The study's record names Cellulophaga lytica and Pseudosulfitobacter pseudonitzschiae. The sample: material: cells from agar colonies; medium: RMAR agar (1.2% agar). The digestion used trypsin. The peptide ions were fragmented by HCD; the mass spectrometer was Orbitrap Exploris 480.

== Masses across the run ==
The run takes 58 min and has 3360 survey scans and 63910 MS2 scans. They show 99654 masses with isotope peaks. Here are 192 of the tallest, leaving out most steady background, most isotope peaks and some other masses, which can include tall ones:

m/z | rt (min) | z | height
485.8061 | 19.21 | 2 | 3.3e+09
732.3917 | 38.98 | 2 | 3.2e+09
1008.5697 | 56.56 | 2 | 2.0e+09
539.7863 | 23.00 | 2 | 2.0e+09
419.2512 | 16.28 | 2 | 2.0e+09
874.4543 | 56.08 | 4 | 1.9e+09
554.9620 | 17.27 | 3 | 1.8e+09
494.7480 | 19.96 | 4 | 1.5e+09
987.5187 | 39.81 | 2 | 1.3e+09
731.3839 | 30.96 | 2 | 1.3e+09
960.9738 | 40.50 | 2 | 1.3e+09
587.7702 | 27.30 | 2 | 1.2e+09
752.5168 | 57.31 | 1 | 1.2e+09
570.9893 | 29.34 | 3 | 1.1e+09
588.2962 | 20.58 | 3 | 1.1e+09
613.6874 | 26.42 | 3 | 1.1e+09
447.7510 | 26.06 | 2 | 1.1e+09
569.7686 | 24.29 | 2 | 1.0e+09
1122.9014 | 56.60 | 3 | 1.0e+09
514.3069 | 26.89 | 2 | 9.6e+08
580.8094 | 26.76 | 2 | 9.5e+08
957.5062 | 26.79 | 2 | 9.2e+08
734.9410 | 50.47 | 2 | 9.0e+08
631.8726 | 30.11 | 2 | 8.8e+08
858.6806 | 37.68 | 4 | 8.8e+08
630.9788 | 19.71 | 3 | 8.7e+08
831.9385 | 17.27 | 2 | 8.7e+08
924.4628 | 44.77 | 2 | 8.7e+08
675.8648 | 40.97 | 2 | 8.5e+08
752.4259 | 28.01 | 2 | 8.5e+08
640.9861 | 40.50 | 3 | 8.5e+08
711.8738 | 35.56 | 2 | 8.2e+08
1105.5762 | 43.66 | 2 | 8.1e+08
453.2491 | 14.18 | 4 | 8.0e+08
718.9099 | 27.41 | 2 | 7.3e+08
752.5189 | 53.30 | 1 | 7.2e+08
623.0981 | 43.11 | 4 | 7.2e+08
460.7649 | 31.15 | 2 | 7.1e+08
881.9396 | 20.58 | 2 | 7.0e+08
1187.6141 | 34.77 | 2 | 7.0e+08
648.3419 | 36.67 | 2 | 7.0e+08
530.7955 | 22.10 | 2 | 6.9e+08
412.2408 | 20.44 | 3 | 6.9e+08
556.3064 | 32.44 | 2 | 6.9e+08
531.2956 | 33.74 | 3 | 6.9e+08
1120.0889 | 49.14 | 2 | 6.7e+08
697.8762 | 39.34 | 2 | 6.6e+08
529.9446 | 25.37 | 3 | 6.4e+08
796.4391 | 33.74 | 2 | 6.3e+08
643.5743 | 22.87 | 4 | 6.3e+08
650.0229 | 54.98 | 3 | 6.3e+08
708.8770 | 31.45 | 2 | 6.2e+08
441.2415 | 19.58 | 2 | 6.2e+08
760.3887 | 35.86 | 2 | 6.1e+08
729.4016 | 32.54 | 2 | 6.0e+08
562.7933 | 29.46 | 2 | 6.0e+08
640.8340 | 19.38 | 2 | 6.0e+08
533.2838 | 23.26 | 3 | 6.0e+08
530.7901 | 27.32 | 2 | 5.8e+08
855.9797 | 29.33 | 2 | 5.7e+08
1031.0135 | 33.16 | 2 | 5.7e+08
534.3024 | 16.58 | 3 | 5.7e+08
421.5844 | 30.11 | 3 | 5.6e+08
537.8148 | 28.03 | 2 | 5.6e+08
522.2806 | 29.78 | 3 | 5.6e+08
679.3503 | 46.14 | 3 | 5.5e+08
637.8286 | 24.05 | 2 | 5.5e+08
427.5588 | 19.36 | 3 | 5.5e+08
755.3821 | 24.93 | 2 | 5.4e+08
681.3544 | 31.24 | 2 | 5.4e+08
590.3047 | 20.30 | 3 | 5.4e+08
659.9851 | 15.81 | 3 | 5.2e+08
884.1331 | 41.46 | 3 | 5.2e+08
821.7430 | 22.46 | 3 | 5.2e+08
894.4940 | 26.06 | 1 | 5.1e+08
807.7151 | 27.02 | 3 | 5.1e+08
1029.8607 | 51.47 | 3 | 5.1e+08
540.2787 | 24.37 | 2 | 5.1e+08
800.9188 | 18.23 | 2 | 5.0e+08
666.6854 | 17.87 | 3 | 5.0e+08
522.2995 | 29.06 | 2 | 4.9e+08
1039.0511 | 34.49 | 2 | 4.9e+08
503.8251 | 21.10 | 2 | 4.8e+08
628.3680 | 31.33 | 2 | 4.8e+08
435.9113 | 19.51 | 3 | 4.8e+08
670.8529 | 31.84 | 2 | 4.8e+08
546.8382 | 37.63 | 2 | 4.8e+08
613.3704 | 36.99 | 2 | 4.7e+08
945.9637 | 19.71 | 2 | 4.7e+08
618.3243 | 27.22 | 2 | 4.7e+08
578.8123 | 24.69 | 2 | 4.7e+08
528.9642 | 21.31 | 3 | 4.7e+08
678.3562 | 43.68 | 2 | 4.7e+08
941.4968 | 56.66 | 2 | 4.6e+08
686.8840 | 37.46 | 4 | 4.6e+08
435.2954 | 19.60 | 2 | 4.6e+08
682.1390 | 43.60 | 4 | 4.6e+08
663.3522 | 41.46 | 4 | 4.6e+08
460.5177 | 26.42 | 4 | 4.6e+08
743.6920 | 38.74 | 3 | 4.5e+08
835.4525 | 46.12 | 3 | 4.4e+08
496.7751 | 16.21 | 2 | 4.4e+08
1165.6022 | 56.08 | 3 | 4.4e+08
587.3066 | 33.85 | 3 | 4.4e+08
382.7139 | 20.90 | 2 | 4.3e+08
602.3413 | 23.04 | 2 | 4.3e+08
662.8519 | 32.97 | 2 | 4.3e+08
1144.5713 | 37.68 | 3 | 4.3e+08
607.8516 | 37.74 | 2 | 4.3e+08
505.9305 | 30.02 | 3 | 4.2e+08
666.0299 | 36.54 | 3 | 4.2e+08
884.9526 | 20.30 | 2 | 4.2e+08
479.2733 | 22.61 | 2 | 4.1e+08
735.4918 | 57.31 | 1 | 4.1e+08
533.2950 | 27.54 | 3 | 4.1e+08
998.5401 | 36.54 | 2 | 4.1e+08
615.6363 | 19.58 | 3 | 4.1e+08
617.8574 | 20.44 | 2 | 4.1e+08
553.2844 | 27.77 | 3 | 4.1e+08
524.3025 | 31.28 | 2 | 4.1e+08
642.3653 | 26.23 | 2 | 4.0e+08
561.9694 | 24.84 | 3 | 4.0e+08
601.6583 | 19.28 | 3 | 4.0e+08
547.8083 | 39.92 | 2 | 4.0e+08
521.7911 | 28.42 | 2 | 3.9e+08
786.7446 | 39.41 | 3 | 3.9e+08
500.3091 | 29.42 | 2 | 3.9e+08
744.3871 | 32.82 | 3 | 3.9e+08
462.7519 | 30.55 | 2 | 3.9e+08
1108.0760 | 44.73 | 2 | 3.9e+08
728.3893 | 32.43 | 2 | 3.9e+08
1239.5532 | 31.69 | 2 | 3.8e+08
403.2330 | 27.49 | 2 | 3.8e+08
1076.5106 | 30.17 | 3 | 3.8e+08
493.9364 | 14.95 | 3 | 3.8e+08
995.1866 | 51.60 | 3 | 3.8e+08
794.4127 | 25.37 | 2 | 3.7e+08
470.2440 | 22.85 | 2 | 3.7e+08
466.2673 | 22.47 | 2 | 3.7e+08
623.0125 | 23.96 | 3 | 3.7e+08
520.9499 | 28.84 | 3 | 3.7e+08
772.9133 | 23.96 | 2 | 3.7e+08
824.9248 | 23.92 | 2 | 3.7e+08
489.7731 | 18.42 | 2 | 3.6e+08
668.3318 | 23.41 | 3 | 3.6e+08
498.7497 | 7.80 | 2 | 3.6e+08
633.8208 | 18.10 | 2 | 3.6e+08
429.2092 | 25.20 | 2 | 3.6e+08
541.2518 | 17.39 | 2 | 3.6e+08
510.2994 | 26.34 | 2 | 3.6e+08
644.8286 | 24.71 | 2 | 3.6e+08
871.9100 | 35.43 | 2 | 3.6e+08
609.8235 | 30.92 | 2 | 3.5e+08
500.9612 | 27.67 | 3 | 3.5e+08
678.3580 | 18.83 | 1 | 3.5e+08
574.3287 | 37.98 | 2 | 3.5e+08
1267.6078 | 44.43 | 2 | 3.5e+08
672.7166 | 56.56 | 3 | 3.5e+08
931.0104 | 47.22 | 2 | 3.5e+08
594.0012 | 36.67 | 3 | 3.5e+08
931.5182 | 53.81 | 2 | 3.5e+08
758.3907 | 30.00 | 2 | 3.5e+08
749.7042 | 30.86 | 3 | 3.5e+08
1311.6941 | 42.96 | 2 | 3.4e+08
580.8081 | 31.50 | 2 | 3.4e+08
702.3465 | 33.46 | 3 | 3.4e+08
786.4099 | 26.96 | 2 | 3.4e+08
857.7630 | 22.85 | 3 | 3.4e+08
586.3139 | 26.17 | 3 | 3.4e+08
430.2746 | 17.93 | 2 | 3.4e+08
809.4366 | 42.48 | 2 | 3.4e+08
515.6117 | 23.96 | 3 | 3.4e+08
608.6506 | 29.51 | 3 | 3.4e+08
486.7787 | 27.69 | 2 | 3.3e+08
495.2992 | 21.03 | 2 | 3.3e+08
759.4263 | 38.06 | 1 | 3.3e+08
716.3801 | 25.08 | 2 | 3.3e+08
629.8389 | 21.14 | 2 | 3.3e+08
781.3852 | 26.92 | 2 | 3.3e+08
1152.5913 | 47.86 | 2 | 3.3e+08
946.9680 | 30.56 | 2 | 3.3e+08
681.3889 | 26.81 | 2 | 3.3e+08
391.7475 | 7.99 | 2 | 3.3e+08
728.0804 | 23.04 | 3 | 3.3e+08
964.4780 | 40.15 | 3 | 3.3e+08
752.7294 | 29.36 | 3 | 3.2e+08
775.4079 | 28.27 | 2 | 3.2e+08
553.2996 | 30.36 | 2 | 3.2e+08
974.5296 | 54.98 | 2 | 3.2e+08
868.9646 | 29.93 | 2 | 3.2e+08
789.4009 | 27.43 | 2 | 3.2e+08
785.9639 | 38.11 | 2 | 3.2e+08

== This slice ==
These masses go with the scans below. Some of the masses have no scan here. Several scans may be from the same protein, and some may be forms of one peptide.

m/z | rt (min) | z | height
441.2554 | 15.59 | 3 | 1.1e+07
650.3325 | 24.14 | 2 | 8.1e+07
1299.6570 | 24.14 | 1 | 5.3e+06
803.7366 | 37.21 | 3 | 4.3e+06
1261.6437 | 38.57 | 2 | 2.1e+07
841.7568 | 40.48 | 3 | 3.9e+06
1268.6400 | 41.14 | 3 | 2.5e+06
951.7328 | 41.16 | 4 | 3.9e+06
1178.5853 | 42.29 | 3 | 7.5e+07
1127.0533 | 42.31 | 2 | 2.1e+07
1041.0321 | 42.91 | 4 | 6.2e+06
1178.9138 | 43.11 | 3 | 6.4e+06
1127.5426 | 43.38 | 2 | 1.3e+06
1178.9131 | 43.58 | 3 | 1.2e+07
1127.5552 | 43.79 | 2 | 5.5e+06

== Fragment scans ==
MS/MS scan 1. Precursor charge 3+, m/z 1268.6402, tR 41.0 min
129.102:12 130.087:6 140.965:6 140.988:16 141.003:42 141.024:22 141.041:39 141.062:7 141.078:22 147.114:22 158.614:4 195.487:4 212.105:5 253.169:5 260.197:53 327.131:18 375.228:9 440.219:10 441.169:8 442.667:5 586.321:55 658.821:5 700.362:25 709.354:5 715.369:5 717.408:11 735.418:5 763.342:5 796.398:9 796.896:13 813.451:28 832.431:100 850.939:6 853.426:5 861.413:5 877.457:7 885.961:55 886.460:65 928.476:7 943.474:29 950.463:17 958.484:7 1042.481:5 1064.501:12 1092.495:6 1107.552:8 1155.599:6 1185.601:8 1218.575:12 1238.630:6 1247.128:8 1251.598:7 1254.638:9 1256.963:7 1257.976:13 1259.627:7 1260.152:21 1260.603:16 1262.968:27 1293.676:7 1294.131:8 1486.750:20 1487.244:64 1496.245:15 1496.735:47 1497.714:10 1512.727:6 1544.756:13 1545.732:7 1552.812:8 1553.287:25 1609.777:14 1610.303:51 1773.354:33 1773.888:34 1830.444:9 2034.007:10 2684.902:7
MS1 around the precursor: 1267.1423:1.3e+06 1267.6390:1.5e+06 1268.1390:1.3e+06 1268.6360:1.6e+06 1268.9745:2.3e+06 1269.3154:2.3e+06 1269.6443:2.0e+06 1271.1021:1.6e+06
Identified fragments:
y(1) +K	147.114
y(2) +I	260.197
y(3) +D	375.228
y(5) +PN	586.321
y(6) +N	700.362
y(7) +I	813.451
y(8) +D	928.476
y(10) +LN	1155.599
y(16)^2	885.961
y(17)^2 +D	943.474
y(23)^2	1293.676
y(27)^2	1486.750
b(7)	717.408
b(8) +N(deam)	832.431
b(12)	1218.575
b(15)^2 +PLY	796.398
b(19)	2034.007
b(28)^2	1496.245
b(30)^2 +IN	1609.777
y(1)-18	129.102
y(1)-17	130.087
y(16)-17^2	877.457
b(2)-17	253.169
b(10)-18	958.484
b(28)-18^2	1487.244
p-17^3	1262.968
NP internal	212.105
PND internal	327.131
b(15)^2 iso1	796.896
y(16)^2 iso1	886.460
b(28)^2 iso1	1496.735
Match: IRGFGSVN(deam)GSQNPLYIVDDAPFRGSLNDINPNDIK
Confidence: fairly high
Could also be: n/a

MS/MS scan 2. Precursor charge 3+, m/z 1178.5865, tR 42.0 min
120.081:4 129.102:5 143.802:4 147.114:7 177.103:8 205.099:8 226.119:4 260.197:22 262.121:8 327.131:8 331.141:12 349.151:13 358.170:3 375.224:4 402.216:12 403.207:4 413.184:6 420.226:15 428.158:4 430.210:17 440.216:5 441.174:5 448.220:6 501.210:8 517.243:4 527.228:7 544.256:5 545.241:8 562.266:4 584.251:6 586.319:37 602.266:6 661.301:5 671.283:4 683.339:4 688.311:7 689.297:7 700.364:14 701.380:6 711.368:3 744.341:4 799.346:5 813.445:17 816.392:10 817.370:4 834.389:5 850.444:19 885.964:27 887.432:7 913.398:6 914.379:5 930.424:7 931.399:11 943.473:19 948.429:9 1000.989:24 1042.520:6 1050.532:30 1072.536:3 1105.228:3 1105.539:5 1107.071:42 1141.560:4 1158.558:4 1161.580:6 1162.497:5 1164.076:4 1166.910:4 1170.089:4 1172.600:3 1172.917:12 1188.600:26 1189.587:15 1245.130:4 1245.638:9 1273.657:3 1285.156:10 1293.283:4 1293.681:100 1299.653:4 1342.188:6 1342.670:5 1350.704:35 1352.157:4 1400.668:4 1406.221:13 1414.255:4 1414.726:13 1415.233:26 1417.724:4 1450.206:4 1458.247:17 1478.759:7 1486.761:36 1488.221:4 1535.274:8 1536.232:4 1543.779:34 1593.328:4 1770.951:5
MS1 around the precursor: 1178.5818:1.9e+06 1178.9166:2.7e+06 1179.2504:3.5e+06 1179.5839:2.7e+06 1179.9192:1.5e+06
Compared with scan 1, the neutral mass is about 270.16 Da lighter. The peaks in common include that scan's y(3), y(5), y(6), y(7), y(16)^2, y(17)^2, y(23)^2 and y(27)^2. Shifted by that mass: scan 1's b(8) to 562.266 (b(6) here), b(12) to 948.429 (b(10) here).
Identified fragments:
y(1) +K	147.114
y(2) +I	260.197
y(3) +D	375.224
y(5) +PN	586.319
y(6) +N	700.364
y(7) +I	813.445
y(9) +ND	1042.520
y(12) +GSL	1299.653
y(15)^2 +PFR	850.444
y(16)^2 +A	885.964
y(17)^2 +D	943.473
y(18)^2 +D	1000.989
y(19)^2 +V	1050.532
y(20)^2 +I	1107.071
y(21)^2 +Y	1188.600
y(22)^2 +L	1245.130
y(23)^2 +P	1293.681
y(24)^2 +N	1350.704
y(25)^2 +Q	1414.726
y(26)^2 +S	1458.247
y(27)^2 +G	1486.761
y(28)^2 +N	1543.779
y(29)^2 +V	1593.328
b(2) +GF	205.099
b(3) +G	262.121
b(4) +S	349.151
b(5) +V	448.220
b(6) +N	562.266
b(9) +GSQ	834.389
b(10) +N	948.429
b(12) +PL	1158.558
y(1)-18	129.102
y(6)-17	683.339
y(23)-17^2	1285.156
y(24)-17^2	1342.188
y(25)-17^2	1406.221
y(28)-17^2	1535.274
b(4)-18	331.141
b(5)-18	430.210
b(6)-18	544.256
b(6)-17	545.241
b(7)-17	602.266
b(8)-18	688.311
b(8)-17	689.297
b(10)-18	930.424
b(10)-17	931.399
b(26)-18^2	1352.157
a(2)	177.103
a(5)	420.226
p-18^3	1172.600
p-17^3	1172.917
PND internal	327.131
DINP internal	440.216
NPND internal	441.174
Imm-F	120.081
y(22)^2 iso1	1245.638
y(25)^2 iso1	1415.233
Match: GFGSVNGSQNPLYIVDDAPFRGSLNDINPNDIK
Confidence: high
Could also be: n/a

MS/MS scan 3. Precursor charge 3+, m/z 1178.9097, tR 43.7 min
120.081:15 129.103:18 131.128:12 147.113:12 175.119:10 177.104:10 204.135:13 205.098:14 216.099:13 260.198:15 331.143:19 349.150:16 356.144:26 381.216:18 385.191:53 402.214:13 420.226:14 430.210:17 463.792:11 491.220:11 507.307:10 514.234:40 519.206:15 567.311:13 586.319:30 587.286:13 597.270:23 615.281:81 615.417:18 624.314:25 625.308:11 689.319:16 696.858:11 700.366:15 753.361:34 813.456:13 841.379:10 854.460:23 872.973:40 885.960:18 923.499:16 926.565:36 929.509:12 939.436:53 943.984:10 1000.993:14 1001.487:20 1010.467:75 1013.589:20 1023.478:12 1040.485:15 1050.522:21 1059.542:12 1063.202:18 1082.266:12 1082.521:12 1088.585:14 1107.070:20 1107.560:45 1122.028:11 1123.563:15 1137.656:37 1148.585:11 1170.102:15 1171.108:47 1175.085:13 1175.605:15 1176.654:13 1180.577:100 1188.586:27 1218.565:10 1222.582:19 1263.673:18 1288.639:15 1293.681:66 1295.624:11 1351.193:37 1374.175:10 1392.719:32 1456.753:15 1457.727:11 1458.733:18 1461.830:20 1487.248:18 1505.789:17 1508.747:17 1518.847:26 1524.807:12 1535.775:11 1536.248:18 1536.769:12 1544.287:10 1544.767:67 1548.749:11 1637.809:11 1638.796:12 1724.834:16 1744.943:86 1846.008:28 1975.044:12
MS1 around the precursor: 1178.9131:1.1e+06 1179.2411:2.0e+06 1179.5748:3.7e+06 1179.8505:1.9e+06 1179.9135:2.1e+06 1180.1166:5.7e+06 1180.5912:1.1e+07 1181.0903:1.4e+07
Against scan 2, the neutral mass is about 0.97 Da heavier. Shared peaks include scan 2's y(6), y(7), y(16)^2, y(18)^2, y(19)^2, y(20)^2, y(21)^2 and y(23)^2. Moved by the same mass, divided by the ion's charge: scan 2's y(24)^2 to 1351.193, y(26)^2 to 1458.733, y(27)^2 to 1487.248.
Identified fragments:
y(1) +K	147.113
y(2) +I	260.198
y(5) +PND	586.319
y(6) +N	700.366
y(7) +I	813.456
y(16)^2	885.960
y(18)^2 +DD	1000.993
y(19)^2 +V	1050.522
y(20)^2 +I	1107.070
y(21)^2 +Y	1188.586
y(23)^2 +PL	1293.681
y(24)^2 +N(deam)	1351.193
y(26)^2 +SQ	1458.733
y(27)^2 +G	1487.248
b(2) +GF	205.098
b(4) +GS	349.150
y(1)-18	129.103
b(4)-18	331.143
b(5)-18	430.210
b(25)-17^2	1295.624
a(2)	177.104
Imm-F	120.081
y(18)^2 iso1	1001.487
Match: GFGSVNGSQN(deam)PLYIVDDAPFRGSLNDINPNDIK
Confidence: fairly high
Could also be: n/a

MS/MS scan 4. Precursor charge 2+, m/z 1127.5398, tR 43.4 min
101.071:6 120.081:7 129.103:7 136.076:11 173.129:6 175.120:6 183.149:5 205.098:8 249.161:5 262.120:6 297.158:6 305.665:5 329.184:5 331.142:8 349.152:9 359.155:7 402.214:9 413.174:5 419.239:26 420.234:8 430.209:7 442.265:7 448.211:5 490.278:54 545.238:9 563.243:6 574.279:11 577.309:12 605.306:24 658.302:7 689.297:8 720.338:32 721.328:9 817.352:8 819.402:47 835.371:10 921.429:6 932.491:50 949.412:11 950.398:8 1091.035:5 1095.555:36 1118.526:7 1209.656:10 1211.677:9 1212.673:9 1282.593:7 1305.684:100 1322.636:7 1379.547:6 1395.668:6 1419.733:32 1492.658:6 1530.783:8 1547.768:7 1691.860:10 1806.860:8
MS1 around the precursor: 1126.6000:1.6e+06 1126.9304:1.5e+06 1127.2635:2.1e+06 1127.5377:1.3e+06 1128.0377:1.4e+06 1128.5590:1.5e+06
Relative to scan 2, this peptide measures about 1279.67 Da lighter. Shared peaks include that scan's b(2), b(3), b(4) and b(5).
Identified fragments:
y(1) +R	175.120
y(3) +PF	419.239
y(4) +A	490.278
y(5) +D	605.306
y(6) +D	720.338
y(7) +V	819.402
y(8) +I	932.491
y(9) +Y	1095.555
y(11) +PL	1305.684
y(12) +N	1419.733
y(13) +Q	1547.768
y(15) +GS	1691.860
y(16) +N(deam)	1806.860
b(2) +GF	205.098
b(3) +G	262.120
b(4) +S	349.152
b(5) +V	448.211
b(6) +N(deam)	563.243
b(9) +GSQ	835.371
b(10) +N	949.412
y(3)-17	402.214
y(13)-17	1530.783
b(4)-18	331.142
b(5)-18	430.209
b(6)-18	545.238
b(8)-18	689.297
b(9)-18	817.352
p-18^2	1118.526
GSVN(deam) internal	359.155
Imm-Q	101.071
Imm-F	120.081
Imm-Y	136.076
Match: GFGSVN(deam)GSQNPLYIVDDAPFR
Confidence: fairly high
Could also be: n/a

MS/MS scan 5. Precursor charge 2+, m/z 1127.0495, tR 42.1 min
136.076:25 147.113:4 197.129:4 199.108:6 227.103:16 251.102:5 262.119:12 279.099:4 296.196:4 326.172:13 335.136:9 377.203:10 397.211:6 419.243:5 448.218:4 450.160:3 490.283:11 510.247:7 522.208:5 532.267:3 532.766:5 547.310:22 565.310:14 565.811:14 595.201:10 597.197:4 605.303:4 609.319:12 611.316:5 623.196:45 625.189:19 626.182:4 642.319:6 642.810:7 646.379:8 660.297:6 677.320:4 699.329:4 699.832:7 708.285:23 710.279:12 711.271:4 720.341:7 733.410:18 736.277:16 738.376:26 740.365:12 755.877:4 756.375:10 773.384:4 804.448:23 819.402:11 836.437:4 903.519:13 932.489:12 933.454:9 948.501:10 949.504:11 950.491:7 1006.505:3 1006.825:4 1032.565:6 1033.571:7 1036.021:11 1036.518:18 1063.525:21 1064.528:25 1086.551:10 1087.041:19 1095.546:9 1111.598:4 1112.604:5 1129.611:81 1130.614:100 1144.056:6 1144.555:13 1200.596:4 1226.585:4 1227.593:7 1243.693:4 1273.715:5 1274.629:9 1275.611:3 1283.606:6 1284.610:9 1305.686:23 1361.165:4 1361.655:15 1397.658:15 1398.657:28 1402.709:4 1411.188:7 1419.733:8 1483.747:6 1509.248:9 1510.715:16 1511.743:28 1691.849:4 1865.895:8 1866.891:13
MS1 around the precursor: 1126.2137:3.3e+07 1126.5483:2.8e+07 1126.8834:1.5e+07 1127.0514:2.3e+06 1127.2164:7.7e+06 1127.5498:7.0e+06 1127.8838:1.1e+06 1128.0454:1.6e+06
Compared with scan 4, this peptide measures about 0.98 Da lighter. Shared peaks include that scan's y(5), y(6), y(7), y(8), y(9), y(11), y(12) and y(15).
Identified fragments:
y(3) +PFR	419.243
y(4) +A	490.283
y(5) +D	605.303
y(6) +D	720.341
y(7) +V	819.402
y(8) +I	932.489
y(9) +Y	1095.546
y(11) +PL	1305.686
y(12) +N	1419.733
y(15) +GSQ	1691.849
b(3) +GFG	262.119
b(5) +SV	448.218
y(12)-17	1402.709
Imm-Y	136.076
Match: GFGSVNGSQNPLYIVDDAPFR
Confidence: fairly high
Could also be: n/a

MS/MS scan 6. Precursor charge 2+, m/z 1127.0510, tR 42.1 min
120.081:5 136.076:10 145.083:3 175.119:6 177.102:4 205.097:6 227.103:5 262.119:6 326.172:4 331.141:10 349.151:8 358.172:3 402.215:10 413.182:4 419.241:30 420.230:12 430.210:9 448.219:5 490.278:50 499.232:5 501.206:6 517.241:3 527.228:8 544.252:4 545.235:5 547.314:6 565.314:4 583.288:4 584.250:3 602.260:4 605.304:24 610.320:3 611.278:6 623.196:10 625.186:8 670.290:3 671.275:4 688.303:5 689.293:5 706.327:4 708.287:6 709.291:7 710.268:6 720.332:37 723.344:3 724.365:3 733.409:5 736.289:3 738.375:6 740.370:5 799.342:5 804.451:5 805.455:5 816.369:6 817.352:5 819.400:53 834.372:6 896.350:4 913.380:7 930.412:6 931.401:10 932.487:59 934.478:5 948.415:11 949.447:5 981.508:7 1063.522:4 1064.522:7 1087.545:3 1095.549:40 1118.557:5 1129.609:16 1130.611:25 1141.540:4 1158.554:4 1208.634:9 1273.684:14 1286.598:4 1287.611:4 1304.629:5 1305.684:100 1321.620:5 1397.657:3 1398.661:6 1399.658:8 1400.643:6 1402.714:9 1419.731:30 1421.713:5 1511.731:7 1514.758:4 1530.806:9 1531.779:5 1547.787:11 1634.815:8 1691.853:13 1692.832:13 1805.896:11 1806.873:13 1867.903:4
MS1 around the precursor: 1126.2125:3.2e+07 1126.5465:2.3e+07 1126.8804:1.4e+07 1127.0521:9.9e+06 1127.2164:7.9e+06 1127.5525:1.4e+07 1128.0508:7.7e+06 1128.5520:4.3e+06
Same precursor as scan 5 and at about the same time. Shared peaks include that scan's y(5), y(6), y(7), y(8), y(9), y(11), y(12) and y(15).
Identified fragments:
y(1) +R	175.119
y(3) +PF	419.241
y(4) +A	490.278
y(5) +D	605.304
y(6) +D	720.332
y(7) +V	819.400
y(8) +I	932.487
y(9) +Y	1095.549
y(10) +L	1208.634
y(11) +P	1305.684
y(12) +N	1419.731
y(13) +Q	1547.787
y(14) +S	1634.815
y(15) +G	1691.853
y(16) +N	1805.896
b(2) +GF	205.097
b(3) +G	262.119
b(4) +S	349.151
b(5) +V	448.219
b(9)	834.372
b(10) +N	948.415
b(12) +PL	1158.554
b(13) +Y	1321.620
y(3)-17	402.215
y(12)-17	1402.714
b(4)-18	331.141
b(5)-18	430.210
b(6)-18	544.252
b(6)-17	545.235
b(7)-17	602.260
b(8)-18	688.303
b(8)-17	689.293
b(9)-18	816.369
b(9)-17	817.352
b(10)-18	930.412
a(2)	177.102
GSVN internal	358.172
Imm-F	120.081
Imm-Y	136.076
Match: GFGSVNGSQNPLYIVDDAPFR
Confidence: high
Could also be: n/a

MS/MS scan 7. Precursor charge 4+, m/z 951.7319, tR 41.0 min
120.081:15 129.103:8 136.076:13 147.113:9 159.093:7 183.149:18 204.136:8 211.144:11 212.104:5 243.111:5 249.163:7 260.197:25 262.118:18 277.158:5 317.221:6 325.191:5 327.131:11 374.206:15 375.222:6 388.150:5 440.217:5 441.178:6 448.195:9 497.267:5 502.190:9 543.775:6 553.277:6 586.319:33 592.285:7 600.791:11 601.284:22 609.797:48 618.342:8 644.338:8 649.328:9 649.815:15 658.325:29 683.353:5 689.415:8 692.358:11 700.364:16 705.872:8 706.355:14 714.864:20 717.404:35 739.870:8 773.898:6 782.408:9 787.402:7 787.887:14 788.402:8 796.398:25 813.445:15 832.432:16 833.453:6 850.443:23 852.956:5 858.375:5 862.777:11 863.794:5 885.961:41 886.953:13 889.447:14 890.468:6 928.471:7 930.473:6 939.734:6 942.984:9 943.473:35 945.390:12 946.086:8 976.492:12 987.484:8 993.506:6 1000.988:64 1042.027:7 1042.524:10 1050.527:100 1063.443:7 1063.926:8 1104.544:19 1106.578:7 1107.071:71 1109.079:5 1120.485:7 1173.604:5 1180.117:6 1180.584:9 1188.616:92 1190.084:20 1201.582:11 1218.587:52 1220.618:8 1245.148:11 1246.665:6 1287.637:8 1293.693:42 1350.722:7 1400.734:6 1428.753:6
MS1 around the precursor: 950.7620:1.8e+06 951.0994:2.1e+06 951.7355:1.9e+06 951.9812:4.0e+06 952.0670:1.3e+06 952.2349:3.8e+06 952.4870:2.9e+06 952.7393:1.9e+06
Same neutral mass as scan 1, at another charge and at about the same time. The peaks in common include that scan's y(2), y(3), y(5), y(6), y(7), y(8), y(16)^2 and y(17)^2.
Identified fragments:
y(1) +K	147.113
y(2) +I	260.197
y(3) +D	375.222
y(5) +PN	586.319
y(6) +N	700.364
y(7) +I	813.445
y(8) +D	928.471
y(9) +N	1042.524
y(15)^2	850.443
y(16)^2 +A	885.961
y(17)^2 +D	943.473
y(18)^2 +D	1000.988
y(19)^2 +V	1050.527
y(20)^2 +I	1107.071
y(22)^2 +LY	1245.148
y(23)^3 +P	862.777
b(6)	618.342
b(7) +V	717.404
b(8) +N(deam)	832.432
b(9) +G	889.447
b(10) +S	976.492
b(11) +Q	1104.544
b(12) +N	1218.587
b(12)^2	609.797
b(13)^2 +P	658.325
b(14)^2 +L	714.864
b(15)^2 +Y	796.398
y(1)-18	129.103
b(11)-18^2	543.775
b(12)-18^2	600.791
b(12)-17^2	601.284
b(13)-17^2	649.815
b(14)-17^2	706.355
b(15)-18^2	787.402
b(15)-17^2	787.887
PL-28 internal	183.149
PL internal	211.144
NP internal	212.104
QN internal	243.111
GFG internal	262.118
PND internal	327.131
PLY internal	374.206
DINP internal	440.217
Imm-F	120.081
Imm-Y	136.076
Match: IRGFGSVN(deam)GSQNPLYIVDDAPFRGSLNDINPNDIK
Confidence: high
Could also be: n/a

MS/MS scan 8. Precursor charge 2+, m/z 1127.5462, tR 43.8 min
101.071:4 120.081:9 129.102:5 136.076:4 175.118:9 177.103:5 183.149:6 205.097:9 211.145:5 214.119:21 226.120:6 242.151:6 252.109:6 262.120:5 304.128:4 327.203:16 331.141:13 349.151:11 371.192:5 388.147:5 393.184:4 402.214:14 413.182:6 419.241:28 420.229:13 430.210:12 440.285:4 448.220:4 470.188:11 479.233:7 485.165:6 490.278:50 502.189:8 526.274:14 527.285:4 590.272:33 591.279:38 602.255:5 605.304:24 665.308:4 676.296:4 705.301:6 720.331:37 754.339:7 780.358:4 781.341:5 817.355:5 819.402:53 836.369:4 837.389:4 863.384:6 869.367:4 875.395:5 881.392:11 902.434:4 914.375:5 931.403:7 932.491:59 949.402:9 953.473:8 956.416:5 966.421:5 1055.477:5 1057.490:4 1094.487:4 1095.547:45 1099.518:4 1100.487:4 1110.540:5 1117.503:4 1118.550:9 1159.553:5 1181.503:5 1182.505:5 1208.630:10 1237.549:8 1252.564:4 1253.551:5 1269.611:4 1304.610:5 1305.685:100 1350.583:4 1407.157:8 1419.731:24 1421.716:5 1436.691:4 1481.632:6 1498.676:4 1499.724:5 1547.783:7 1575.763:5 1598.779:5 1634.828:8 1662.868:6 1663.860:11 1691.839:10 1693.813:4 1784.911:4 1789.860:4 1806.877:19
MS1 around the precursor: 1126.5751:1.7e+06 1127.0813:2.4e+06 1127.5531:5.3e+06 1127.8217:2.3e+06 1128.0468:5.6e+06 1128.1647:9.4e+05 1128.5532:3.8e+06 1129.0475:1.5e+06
Same precursor as scan 4 and at about the same time. Shared peaks include scan 4's y(7), y(8), y(9), y(11), y(12), y(13), y(15) and y(16).
Identified fragments:
y(1) +R	175.118
y(3) +PF	419.241
y(4) +A	490.278
y(5) +D	605.304
y(6) +D	720.331
y(7) +V	819.402
y(8) +I	932.491
y(9) +Y	1095.547
y(10) +L	1208.630
y(11) +P	1305.685
y(12) +N	1419.731
y(13) +Q	1547.783
y(14) +S	1634.828
y(15) +G	1691.839
y(16) +N(deam)	1806.877
y(17)^2 +V	953.473
b(2) +GF	205.097
b(3) +G	262.120
b(4) +S	349.151
b(5) +V	448.220
b(10)	949.402
b(12) +PL	1159.553
y(3)-17	402.214
y(16)-17	1789.860
b(4)-18	331.141
b(5)-18	430.210
b(7)-18	602.255
b(9)-18	817.355
a(2)	177.103
p-18^2	1118.550
PL-28 internal	183.149
PL internal	211.145
N(deam)GSQ internal	388.147
Imm-Q	101.071
Imm-F	120.081
Imm-Y	136.076
Match: GFGSVN(deam)GSQNPLYIVDDAPFR
Confidence: high
Could also be: n/a

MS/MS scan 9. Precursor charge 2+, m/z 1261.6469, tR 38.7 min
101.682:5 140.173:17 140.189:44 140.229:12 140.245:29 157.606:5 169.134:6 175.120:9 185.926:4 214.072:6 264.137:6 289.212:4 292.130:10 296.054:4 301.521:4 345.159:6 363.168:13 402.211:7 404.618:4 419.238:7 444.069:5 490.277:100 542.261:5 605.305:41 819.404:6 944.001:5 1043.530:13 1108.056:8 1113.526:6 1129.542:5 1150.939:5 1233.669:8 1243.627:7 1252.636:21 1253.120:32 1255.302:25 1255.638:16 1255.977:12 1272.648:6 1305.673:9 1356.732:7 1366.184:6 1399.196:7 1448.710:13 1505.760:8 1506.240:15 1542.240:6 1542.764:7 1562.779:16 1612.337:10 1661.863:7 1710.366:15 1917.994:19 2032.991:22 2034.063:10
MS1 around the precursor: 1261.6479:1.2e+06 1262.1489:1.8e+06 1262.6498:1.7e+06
Compared with scan 6, this peptide measures about 269.19 Da heavier. The peaks in common include scan 6's y(1), y(3), y(4), y(5), y(7) and y(11).
Identified fragments:
y(1) +R	175.120
y(3) +PF	419.238
y(4) +A	490.277
y(5) +D	605.305
y(7) +VD	819.404
y(11)	1305.673
b(18)	1917.994
b(19) +D	2032.991
y(3)-17	402.211
b(20)-18^2	1043.530
p-18^2	1252.636
p-17^2	1253.120
FGS internal	292.130
Match: IRGFGSVNGSQNPLYIVDDAPFR
Confidence: fairly high
Could also be: n/a

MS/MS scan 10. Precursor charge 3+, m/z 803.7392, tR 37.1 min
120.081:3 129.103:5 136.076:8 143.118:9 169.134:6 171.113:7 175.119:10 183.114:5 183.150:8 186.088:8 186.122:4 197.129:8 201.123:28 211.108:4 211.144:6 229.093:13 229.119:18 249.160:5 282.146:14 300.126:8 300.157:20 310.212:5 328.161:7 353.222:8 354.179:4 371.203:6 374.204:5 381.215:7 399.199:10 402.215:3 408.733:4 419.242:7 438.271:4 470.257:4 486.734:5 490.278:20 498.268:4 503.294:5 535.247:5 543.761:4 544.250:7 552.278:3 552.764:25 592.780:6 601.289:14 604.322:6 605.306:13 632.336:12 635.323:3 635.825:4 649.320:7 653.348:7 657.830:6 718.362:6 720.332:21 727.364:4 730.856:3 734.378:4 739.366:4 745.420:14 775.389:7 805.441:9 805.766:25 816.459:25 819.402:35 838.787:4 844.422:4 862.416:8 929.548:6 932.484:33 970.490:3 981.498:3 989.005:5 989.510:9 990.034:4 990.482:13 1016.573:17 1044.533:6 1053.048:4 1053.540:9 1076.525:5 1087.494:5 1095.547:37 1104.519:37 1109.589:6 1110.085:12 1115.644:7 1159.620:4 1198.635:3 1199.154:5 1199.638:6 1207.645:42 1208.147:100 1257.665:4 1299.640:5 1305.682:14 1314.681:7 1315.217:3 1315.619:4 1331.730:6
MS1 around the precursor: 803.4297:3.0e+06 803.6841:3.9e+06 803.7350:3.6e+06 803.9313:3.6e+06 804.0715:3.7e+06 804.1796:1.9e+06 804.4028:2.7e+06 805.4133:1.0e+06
Relative to scan 9, this peptide measures about 113.08 Da lighter. The peaks in common include that scan's y(1), y(3), y(4), y(5), y(7) and y(11).
Identified fragments:
y(1) +R	175.119
y(3) +PF	419.242
y(4) +A	490.278
y(5) +D	605.306
y(6) +D	720.332
y(7) +V	819.402
y(8) +I	932.484
y(9) +Y	1095.547
y(11) +PL	1305.682
y(11)^2	653.348
b(6)	604.322
b(7) +N	718.362
b(8) +G	775.389
b(9) +S	862.416
b(10) +Q	990.482
b(11) +N	1104.519
b(11)^2	552.764
b(12)^2 +P	601.289
b(13)^2 +L	657.830
b(14)^2 +Y	739.366
y(3)-17	402.215
b(10)-18^2	486.734
b(11)-17	1087.494
b(11)-18^2	543.761
b(11)-17^2	544.250
b(12)-17^2	592.780
b(13)-17^2	649.320
b(14)-17^2	730.856
a(11)	1076.525
Imm-F	120.081
Imm-Y	136.076
Match: RGFGSVNGSQNPLYIVDDAPFR
Confidence: high
Could also be: n/a

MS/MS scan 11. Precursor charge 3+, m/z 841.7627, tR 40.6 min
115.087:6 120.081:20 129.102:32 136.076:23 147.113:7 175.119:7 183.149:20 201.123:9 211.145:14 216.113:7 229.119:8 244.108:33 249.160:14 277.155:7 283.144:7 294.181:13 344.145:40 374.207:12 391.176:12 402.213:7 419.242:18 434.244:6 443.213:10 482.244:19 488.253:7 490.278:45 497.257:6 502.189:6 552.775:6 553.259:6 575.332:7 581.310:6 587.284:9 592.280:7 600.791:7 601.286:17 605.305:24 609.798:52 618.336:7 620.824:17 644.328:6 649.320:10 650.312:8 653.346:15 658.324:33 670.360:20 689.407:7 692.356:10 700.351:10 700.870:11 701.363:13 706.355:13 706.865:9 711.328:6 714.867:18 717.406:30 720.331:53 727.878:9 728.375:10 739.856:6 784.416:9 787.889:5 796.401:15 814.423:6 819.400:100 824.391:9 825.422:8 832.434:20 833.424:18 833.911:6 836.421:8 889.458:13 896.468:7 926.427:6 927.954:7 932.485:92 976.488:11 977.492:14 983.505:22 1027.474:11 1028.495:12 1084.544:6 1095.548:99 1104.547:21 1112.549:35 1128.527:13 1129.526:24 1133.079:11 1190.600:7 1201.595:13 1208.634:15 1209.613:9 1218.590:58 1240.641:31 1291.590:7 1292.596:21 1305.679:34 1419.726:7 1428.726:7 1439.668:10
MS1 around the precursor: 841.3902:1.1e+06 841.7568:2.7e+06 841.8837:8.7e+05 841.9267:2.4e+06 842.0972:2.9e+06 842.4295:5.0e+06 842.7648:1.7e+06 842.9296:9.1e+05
Against scan 9, the neutral mass is about 0.99 Da heavier. The peaks in common include that scan's y(1), y(3), y(4), y(5), y(7) and y(11).
Identified fragments:
y(1) +R	175.119
y(3) +PF	419.242
y(4) +A	490.278
y(5) +D	605.305
y(6) +D	720.331
y(7) +V	819.400
y(8) +I	932.485
y(9) +Y	1095.548
y(10) +L	1208.634
y(11) +P	1305.679
y(11)^2	653.346
y(12) +N	1419.726
b(6)	618.336
b(7) +V	717.406
b(8) +N(deam)	832.434
b(9) +G	889.458
b(10) +S	976.488
b(11) +Q	1104.547
b(11)^2	552.775
b(12) +N	1218.590
b(12)^2	609.798
b(13)^2 +P	658.324
b(14) +L	1428.726
b(14)^2	714.867
b(15)^2 +Y	796.401
y(3)-17	402.213
y(12)-18^2	701.363
b(8)-18	814.423
b(12)-18^2	600.791
b(12)-17^2	601.286
b(13)-18^2	649.320
b(14)-17^2	706.355
b(15)-17^2	787.889
a(7)	689.407
a(12)	1190.600
PL-28 internal	183.149
PL internal	211.145
LY-28 internal	249.160
LY internal	277.155
PLY internal	374.207
IVDD internal	443.213
NPLY internal	488.253
Imm-F	120.081
Imm-Y	136.076
Match: IRGFGSVN(deam)GSQNPLYIVDDAPFR
Confidence: high
Could also be: n/a

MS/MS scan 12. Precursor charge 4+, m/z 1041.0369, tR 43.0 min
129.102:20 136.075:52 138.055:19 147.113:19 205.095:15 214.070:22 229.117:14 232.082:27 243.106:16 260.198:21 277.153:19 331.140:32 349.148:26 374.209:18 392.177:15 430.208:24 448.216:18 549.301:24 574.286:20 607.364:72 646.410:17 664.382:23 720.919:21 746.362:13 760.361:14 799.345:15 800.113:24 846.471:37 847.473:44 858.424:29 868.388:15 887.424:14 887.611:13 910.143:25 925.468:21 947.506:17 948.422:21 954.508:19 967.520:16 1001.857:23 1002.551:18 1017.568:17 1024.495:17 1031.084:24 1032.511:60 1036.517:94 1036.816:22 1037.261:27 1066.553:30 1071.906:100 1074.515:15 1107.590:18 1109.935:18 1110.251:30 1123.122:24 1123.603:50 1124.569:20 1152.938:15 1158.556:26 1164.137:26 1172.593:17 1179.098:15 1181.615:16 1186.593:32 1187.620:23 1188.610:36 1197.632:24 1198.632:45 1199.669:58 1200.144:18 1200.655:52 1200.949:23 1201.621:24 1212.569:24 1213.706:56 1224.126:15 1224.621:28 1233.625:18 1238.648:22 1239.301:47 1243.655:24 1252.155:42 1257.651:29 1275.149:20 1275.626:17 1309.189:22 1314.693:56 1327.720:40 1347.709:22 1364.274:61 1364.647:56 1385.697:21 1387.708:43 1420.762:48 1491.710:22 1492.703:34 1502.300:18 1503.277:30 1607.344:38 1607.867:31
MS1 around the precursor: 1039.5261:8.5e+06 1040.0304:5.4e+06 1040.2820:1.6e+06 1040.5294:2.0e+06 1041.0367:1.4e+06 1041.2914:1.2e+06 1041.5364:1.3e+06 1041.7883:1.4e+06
Relative to scan 2, the neutral mass is about 627.38 Da heavier. The peaks in common include that scan's b(2), b(4), b(5), b(10), b(12), y(1) and y(2). Shifted by that mass, divided by the ion's charge: that scan's y(5) to 1213.706 (y(11) here), y(15)^2 to 1164.137 (y(21)^2 here), y(16)^2 to 1199.669 (y(22)^2 here), y(18)^2 to 1314.693 (y(24)^2 here), y(20)^2 to 1420.762 (y(26)^2 here).
Identified fragments:
y(1) +K	147.113
y(2) +L	260.198
y(6)	646.410
y(11)	1213.706
y(11)^2	607.364
y(12)^2 +N	664.382
y(13)^2 +I	720.919
y(21)^2	1164.137
y(22)^2 +A	1199.669
y(22)^3	800.113
y(24)^2 +DD	1314.693
y(26)^2 +IV	1420.762
y(26)^3	947.506
y(27)^2 +Y	1502.300
y(27)^3	1001.857
y(29)^2 +PL	1607.344
y(29)^3	1071.906
y(30)^3 +N	1109.935
y(32)^3 +SQ	1181.615
y(34)^3 +NG	1238.648
b(2) +GF	205.095
b(4) +GS	349.148
b(5) +V	448.216
b(10)	948.422
b(12) +PL	1158.556
b(33)^3	1172.593
y(1)-18	129.102
b(4)-18	331.140
b(5)-18	430.208
p-18^4	1036.517
p^3	1387.708
PLY internal	374.209
Imm-Y	136.075
Match: GFGSVNGSQNPLYIVDDAPFRGSLNDINPNDIKSVTVLK
Confidence: fairly high
Could also be: n/a

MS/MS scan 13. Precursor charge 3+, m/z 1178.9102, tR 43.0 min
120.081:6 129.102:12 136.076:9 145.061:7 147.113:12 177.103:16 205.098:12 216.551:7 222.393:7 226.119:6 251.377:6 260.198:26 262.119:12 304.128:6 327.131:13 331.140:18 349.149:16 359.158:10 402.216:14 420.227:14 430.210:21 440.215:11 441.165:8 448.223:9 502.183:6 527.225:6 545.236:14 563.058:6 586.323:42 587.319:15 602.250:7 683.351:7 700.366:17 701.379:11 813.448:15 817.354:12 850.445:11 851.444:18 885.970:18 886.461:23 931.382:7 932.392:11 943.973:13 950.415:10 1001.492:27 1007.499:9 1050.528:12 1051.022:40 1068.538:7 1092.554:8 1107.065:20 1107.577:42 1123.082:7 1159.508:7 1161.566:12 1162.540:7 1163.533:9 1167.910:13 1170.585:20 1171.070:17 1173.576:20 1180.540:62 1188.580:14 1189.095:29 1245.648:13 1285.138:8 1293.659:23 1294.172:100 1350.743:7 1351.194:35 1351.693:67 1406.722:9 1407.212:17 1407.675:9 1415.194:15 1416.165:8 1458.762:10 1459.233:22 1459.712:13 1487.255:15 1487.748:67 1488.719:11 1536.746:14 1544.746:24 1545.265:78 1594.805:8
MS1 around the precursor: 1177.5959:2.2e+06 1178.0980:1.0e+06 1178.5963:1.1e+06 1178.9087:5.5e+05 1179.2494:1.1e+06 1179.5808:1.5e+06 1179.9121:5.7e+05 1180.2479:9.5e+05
Same precursor as scan 3. A modification may sit on another residue here, which would move the fragments between the two sites. The peaks in common include scan 3's y(1), y(2), y(5), y(6), y(7), y(24)^2, y(26)^2 and y(27)^2.
Identified fragments:
y(1) +K	147.113
y(2) +I	260.198
y(5) +PND	586.323
y(6) +N	700.366
y(7) +I	813.448
y(16)^2	886.461
y(17)^2 +D	943.973
y(18)^2 +D	1001.492
y(19)^2 +V	1051.022
y(20)^2 +I	1107.577
y(21)^2 +Y	1189.095
y(22)^2 +L	1245.648
y(23)^2 +P	1294.172
y(24)^2 +N	1351.194
y(25)^2 +Q	1415.194
y(26)^2 +S	1458.762
y(27)^2 +G	1487.255
b(2) +GF	205.098
b(3) +G	262.119
b(4) +S	349.149
b(5) +V	448.223
y(1)-18	129.102
y(6)-17	683.351
y(23)-18^2	1285.138
y(25)-17^2	1406.722
b(4)-18	331.140
b(5)-18	430.210
b(6)-17	545.236
b(7)-17	602.250
b(9)-17	817.354
b(10)-17	931.382
a(2)	177.103
a(5)	420.227
GS internal	145.061
PND internal	327.131
DINP internal	440.215
Imm-F	120.081
Imm-Y	136.076
y(24)^2 iso1	1351.693
y(25)-17^2 iso1	1407.212
Match: GFGSVNGSQNPLYIVDDAPFRGSLN(deam)DINPNDIK
Confidence: low
Could also be: n/a

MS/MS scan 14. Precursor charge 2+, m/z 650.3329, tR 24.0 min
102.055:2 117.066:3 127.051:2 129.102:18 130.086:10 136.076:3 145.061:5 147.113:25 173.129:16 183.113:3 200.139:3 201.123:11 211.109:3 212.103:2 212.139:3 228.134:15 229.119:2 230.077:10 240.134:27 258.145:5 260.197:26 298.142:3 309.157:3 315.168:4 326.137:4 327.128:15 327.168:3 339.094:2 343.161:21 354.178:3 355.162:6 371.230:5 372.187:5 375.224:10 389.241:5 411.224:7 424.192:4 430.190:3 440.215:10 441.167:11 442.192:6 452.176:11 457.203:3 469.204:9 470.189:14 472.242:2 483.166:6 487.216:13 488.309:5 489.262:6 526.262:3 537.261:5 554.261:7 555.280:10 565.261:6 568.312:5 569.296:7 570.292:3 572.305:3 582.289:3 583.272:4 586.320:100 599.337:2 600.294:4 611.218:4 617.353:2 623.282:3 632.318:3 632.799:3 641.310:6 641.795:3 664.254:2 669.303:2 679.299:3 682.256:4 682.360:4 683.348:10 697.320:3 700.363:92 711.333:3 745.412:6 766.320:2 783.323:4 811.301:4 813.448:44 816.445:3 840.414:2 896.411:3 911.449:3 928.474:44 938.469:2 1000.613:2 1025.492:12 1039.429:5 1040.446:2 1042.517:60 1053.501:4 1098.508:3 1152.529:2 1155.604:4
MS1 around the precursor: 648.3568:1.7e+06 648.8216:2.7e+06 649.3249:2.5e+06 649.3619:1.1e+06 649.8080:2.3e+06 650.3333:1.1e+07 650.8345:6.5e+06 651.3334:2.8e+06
Relative to scan 2, the neutral mass is about 2234.09 Da lighter. The peaks in common include that scan's y(1), y(2), y(3), y(5), y(6), y(7) and y(9).
Identified fragments:
y(1) +K	147.113
y(2) +I	260.197
y(3) +D	375.224
y(4) +N	489.262
y(5) +P	586.320
y(6) +N	700.363
y(7) +I	813.448
y(8) +D	928.474
y(9) +N	1042.517
y(10) +L	1155.604
b(2) +GS	145.061
b(3) +L	258.145
b(4) +N	372.187
b(5) +D	487.216
b(6) +I	600.294
y(1)-18	129.102
y(1)-17	130.086
y(4)-17	472.242
y(5)-18	568.312
y(5)-17	569.296
y(8)-17	911.449
y(9)-17	1025.492
b(2)-18	127.051
b(3)-18	240.134
b(4)-18	354.178
b(4)-17	355.162
b(5)-18	469.204
b(5)-17	470.189
b(6)-18	582.289
b(6)-17	583.272
b(7)-17	697.320
a(2)	117.066
a(6)	572.305
SL-28 internal	173.129
SL-18 internal	183.113
LN-28 internal	200.139
SL internal	201.123
NP internal	212.103
LN internal	228.134
DI internal	229.119
ND internal	230.077
SLN internal	315.168
PND internal	327.128
LND internal	343.161
SLND internal	430.190
DINP internal	440.215
NDIN internal	457.203
Match: GSLNDINPNDIK
Confidence: high
Could also be: n/a

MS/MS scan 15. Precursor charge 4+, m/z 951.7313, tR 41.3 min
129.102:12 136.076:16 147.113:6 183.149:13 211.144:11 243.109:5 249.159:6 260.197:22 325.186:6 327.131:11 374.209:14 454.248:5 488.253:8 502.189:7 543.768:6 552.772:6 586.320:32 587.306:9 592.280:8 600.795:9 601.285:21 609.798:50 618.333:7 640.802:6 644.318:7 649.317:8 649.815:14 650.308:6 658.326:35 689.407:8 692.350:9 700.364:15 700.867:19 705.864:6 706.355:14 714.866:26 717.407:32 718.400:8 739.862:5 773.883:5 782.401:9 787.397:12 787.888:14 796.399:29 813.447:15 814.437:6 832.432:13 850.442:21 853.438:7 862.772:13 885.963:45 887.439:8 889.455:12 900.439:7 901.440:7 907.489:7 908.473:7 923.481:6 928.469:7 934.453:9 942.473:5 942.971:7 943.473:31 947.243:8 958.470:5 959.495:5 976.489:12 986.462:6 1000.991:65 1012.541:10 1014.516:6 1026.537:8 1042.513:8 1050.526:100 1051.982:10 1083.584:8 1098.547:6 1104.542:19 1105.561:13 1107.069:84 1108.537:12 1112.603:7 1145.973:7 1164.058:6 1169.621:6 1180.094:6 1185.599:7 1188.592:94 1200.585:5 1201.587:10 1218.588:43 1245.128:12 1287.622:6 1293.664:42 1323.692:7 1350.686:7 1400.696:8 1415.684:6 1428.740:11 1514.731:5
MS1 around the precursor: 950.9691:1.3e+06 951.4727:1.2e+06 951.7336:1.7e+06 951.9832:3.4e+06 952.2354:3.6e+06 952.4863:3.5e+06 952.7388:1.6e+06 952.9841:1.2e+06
The same precursor as scan 7 and at about the same time. The peaks in common include that scan's y(15)^2, y(16)^2, y(17)^2, y(18)^2, y(19)^2, y(20)^2, y(22)^2 and y(23)^3.
Identified fragments:
y(1) +K	147.113
y(2) +I	260.197
y(5) +PND	586.320
y(6) +N	700.364
y(7) +I	813.447
y(8) +D	928.469
y(9) +N	1042.513
y(15)^2	850.442
y(16)^2 +A	885.963
y(17)^2 +D	943.473
y(18)^2 +D	1000.991
y(19)^2 +V	1050.526
y(20)^2 +I	1107.069
y(21)^2 +Y	1188.592
y(22)^2 +L	1245.128
y(23)^2 +P	1293.664
y(23)^3	862.772
y(24)^2 +N	1350.686
b(6)	618.333
b(7) +V	717.407
b(8) +N(deam)	832.432
b(9) +G	889.455
b(10) +S	976.489
b(11) +Q	1104.542
b(11)^2	552.772
b(12) +N	1218.588
b(12)^2	609.798
b(13)^2 +P	658.326
b(14) +L	1428.740
b(14)^2	714.866
b(15)^2 +Y	796.399
b(27)^3	959.495
y(1)-18	129.102
y(20)-17^2	1098.547
y(21)-17^2	1180.094
b(10)-18	958.470
b(11)-18^2	543.768
b(12)-18	1200.585
b(12)-18^2	600.795
b(12)-17^2	601.285
b(13)-18^2	649.317
b(13)-17^2	649.815
b(14)-18^2	705.864
b(14)-17^2	706.355
b(15)-18^2	787.397
b(15)-17^2	787.888
a(7)	689.407
PL-28 internal	183.149
PL internal	211.144
QN internal	243.109
NPL internal	325.186
PND internal	327.131
PLY internal	374.209
NPLY internal	488.253
Imm-Y	136.076
Match: IRGFGSVN(deam)GSQNPLYIVDDAPFRGSLNDINPNDIK
Confidence: high
Could also be: n/a

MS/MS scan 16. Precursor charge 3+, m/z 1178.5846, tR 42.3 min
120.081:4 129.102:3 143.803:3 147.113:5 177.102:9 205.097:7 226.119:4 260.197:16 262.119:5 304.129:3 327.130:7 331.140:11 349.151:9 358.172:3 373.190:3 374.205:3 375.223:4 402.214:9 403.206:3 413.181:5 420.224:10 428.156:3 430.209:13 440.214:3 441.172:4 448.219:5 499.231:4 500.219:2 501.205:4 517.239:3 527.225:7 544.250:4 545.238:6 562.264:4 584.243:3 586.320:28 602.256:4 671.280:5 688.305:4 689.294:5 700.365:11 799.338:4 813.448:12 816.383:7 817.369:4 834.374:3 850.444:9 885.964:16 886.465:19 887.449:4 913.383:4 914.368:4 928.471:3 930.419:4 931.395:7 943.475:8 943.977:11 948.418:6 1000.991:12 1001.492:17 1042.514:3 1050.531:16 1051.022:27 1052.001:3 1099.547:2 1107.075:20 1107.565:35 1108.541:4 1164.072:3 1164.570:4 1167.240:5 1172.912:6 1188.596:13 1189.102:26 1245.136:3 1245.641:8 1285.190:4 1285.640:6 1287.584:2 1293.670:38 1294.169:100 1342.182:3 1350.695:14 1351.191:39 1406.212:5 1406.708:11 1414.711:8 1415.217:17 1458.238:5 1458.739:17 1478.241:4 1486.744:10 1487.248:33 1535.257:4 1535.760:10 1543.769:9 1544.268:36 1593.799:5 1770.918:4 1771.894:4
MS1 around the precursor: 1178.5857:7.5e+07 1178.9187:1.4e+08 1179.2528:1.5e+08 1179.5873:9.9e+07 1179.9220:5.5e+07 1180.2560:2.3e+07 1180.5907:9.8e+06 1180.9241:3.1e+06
Same precursor as scan 2 and at about the same time. Recurring here: scan 2's y(21)^2, y(22)^2, y(23)^2, y(24)^2, y(25)^2, y(26)^2, y(27)^2 and y(28)^2.
Identified fragments:
y(1) +K	147.113
y(2) +I	260.197
y(3) +D	375.223
y(5) +PN	586.320
y(6) +N	700.365
y(7) +I	813.448
y(8) +D	928.471
y(9) +N	1042.514
y(15)^2	850.444
y(16) +A	1770.918
y(16)^2	885.964
y(17)^2 +D	943.475
y(18)^2 +D	1000.991
y(19)^2 +V	1050.531
y(20)^2 +I	1107.075
y(21)^2 +Y	1188.596
y(22)^2 +L	1245.136
y(23)^2 +P	1293.670
y(24)^2 +N	1350.695
y(25)^2 +Q	1414.711
y(26)^2 +S	1458.238
y(27)^2 +G	1486.744
y(28)^2 +N	1543.769
b(2) +GF	205.097
b(3) +G	262.119
b(4) +S	349.151
b(5) +V	448.219
b(6) +N	562.264
b(9) +GSQ	834.374
b(10) +N	948.418
y(1)-18	129.102
y(24)-17^2	1342.182
y(25)-17^2	1406.212
y(27)-17^2	1478.241
y(28)-17^2	1535.257
b(4)-18	331.140
b(5)-18	430.209
b(6)-18	544.250
b(6)-17	545.238
b(7)-17	602.256
b(8)-18	688.305
b(8)-17	689.294
b(10)-18	930.419
b(10)-17	931.395
a(2)	177.102
a(5)	420.224
p-17^3	1172.912
PND internal	327.130
GSVN internal	358.172
PLY internal	374.205
DINP internal	440.214
NPND internal	441.172
Imm-F	120.081
y(16)^2 iso1	886.465
y(17)^2 iso1	943.977
y(18)^2 iso1	1001.492
y(21)^2 iso1	1189.102
y(22)^2 iso1	1245.641
y(23)^2 iso1	1294.169
y(24)^2 iso1	1351.191
y(25)-17^2 iso1	1406.708
y(25)^2 iso1	1415.217
y(27)^2 iso1	1487.248
y(28)-17^2 iso1	1535.760
Match: GFGSVNGSQNPLYIVDDAPFRGSLNDINPNDIK
Confidence: high
Could also be: n/a

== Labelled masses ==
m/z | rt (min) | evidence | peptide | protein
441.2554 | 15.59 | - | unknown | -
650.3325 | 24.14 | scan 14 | GSLNDINPNDIK | TonB-dependent receptor plug (F0RBA0)
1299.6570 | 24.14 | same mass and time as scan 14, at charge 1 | GSLNDINPNDIK | TonB-dependent receptor plug (F0RBA0)
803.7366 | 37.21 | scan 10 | RGFGSVNGSQNPLYIVDDAPFR | TonB-dependent receptor plug (F0RBA0)
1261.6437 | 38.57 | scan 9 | IRGFGSVNGSQNPLYIVDDAPFR | TonB-dependent receptor plug (F0RBA0)
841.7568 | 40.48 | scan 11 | IRGFGSVN(deam)GSQNPLYIVDDAPFR | TonB-dependent receptor plug (F0RBA0)
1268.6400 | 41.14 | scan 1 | IRGFGSVN(deam)GSQNPLYIVDDAPFRGSLNDINPNDIK | TonB-dependent receptor plug (F0RBA0)
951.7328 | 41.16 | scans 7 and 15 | IRGFGSVN(deam)GSQNPLYIVDDAPFRGSLNDINPNDIK | TonB-dependent receptor plug (F0RBA0)
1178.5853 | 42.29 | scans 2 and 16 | GFGSVNGSQNPLYIVDDAPFRGSLNDINPNDIK | TonB-dependent receptor plug (F0RBA0)
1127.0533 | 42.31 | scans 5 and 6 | GFGSVNGSQNPLYIVDDAPFR | TonB-dependent receptor plug (F0RBA0)
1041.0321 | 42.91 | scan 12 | GFGSVNGSQNPLYIVDDAPFRGSLNDINPNDIKSVTVLK | TonB-dependent receptor plug (F0RBA0)
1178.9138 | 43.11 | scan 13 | GFGSVNGSQNPLYIVDDAPFRGSLN(deam)DINPNDIK (uncertain) | TonB-dependent receptor plug (F0RBA0), if the peptide is right
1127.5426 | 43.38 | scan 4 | GFGSVN(deam)GSQNPLYIVDDAPFR | TonB-dependent receptor plug (F0RBA0)
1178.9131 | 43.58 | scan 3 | GFGSVNGSQN(deam)PLYIVDDAPFRGSLNDINPNDIK | TonB-dependent receptor plug (F0RBA0)
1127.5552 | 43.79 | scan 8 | GFGSVN(deam)GSQNPLYIVDDAPFR | TonB-dependent receptor plug (F0RBA0)

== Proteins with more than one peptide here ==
- Scans 1, 2, 3, 4, 5, 6, 7, 8, 9, 10, 11, 12, 14, 15 and 16: 7 peptides of TonB-dependent receptor plug (Celly_0667, F0RBA0). These scans cover residues 166-206 of its 1087 residues. Scan 13 may belong here too.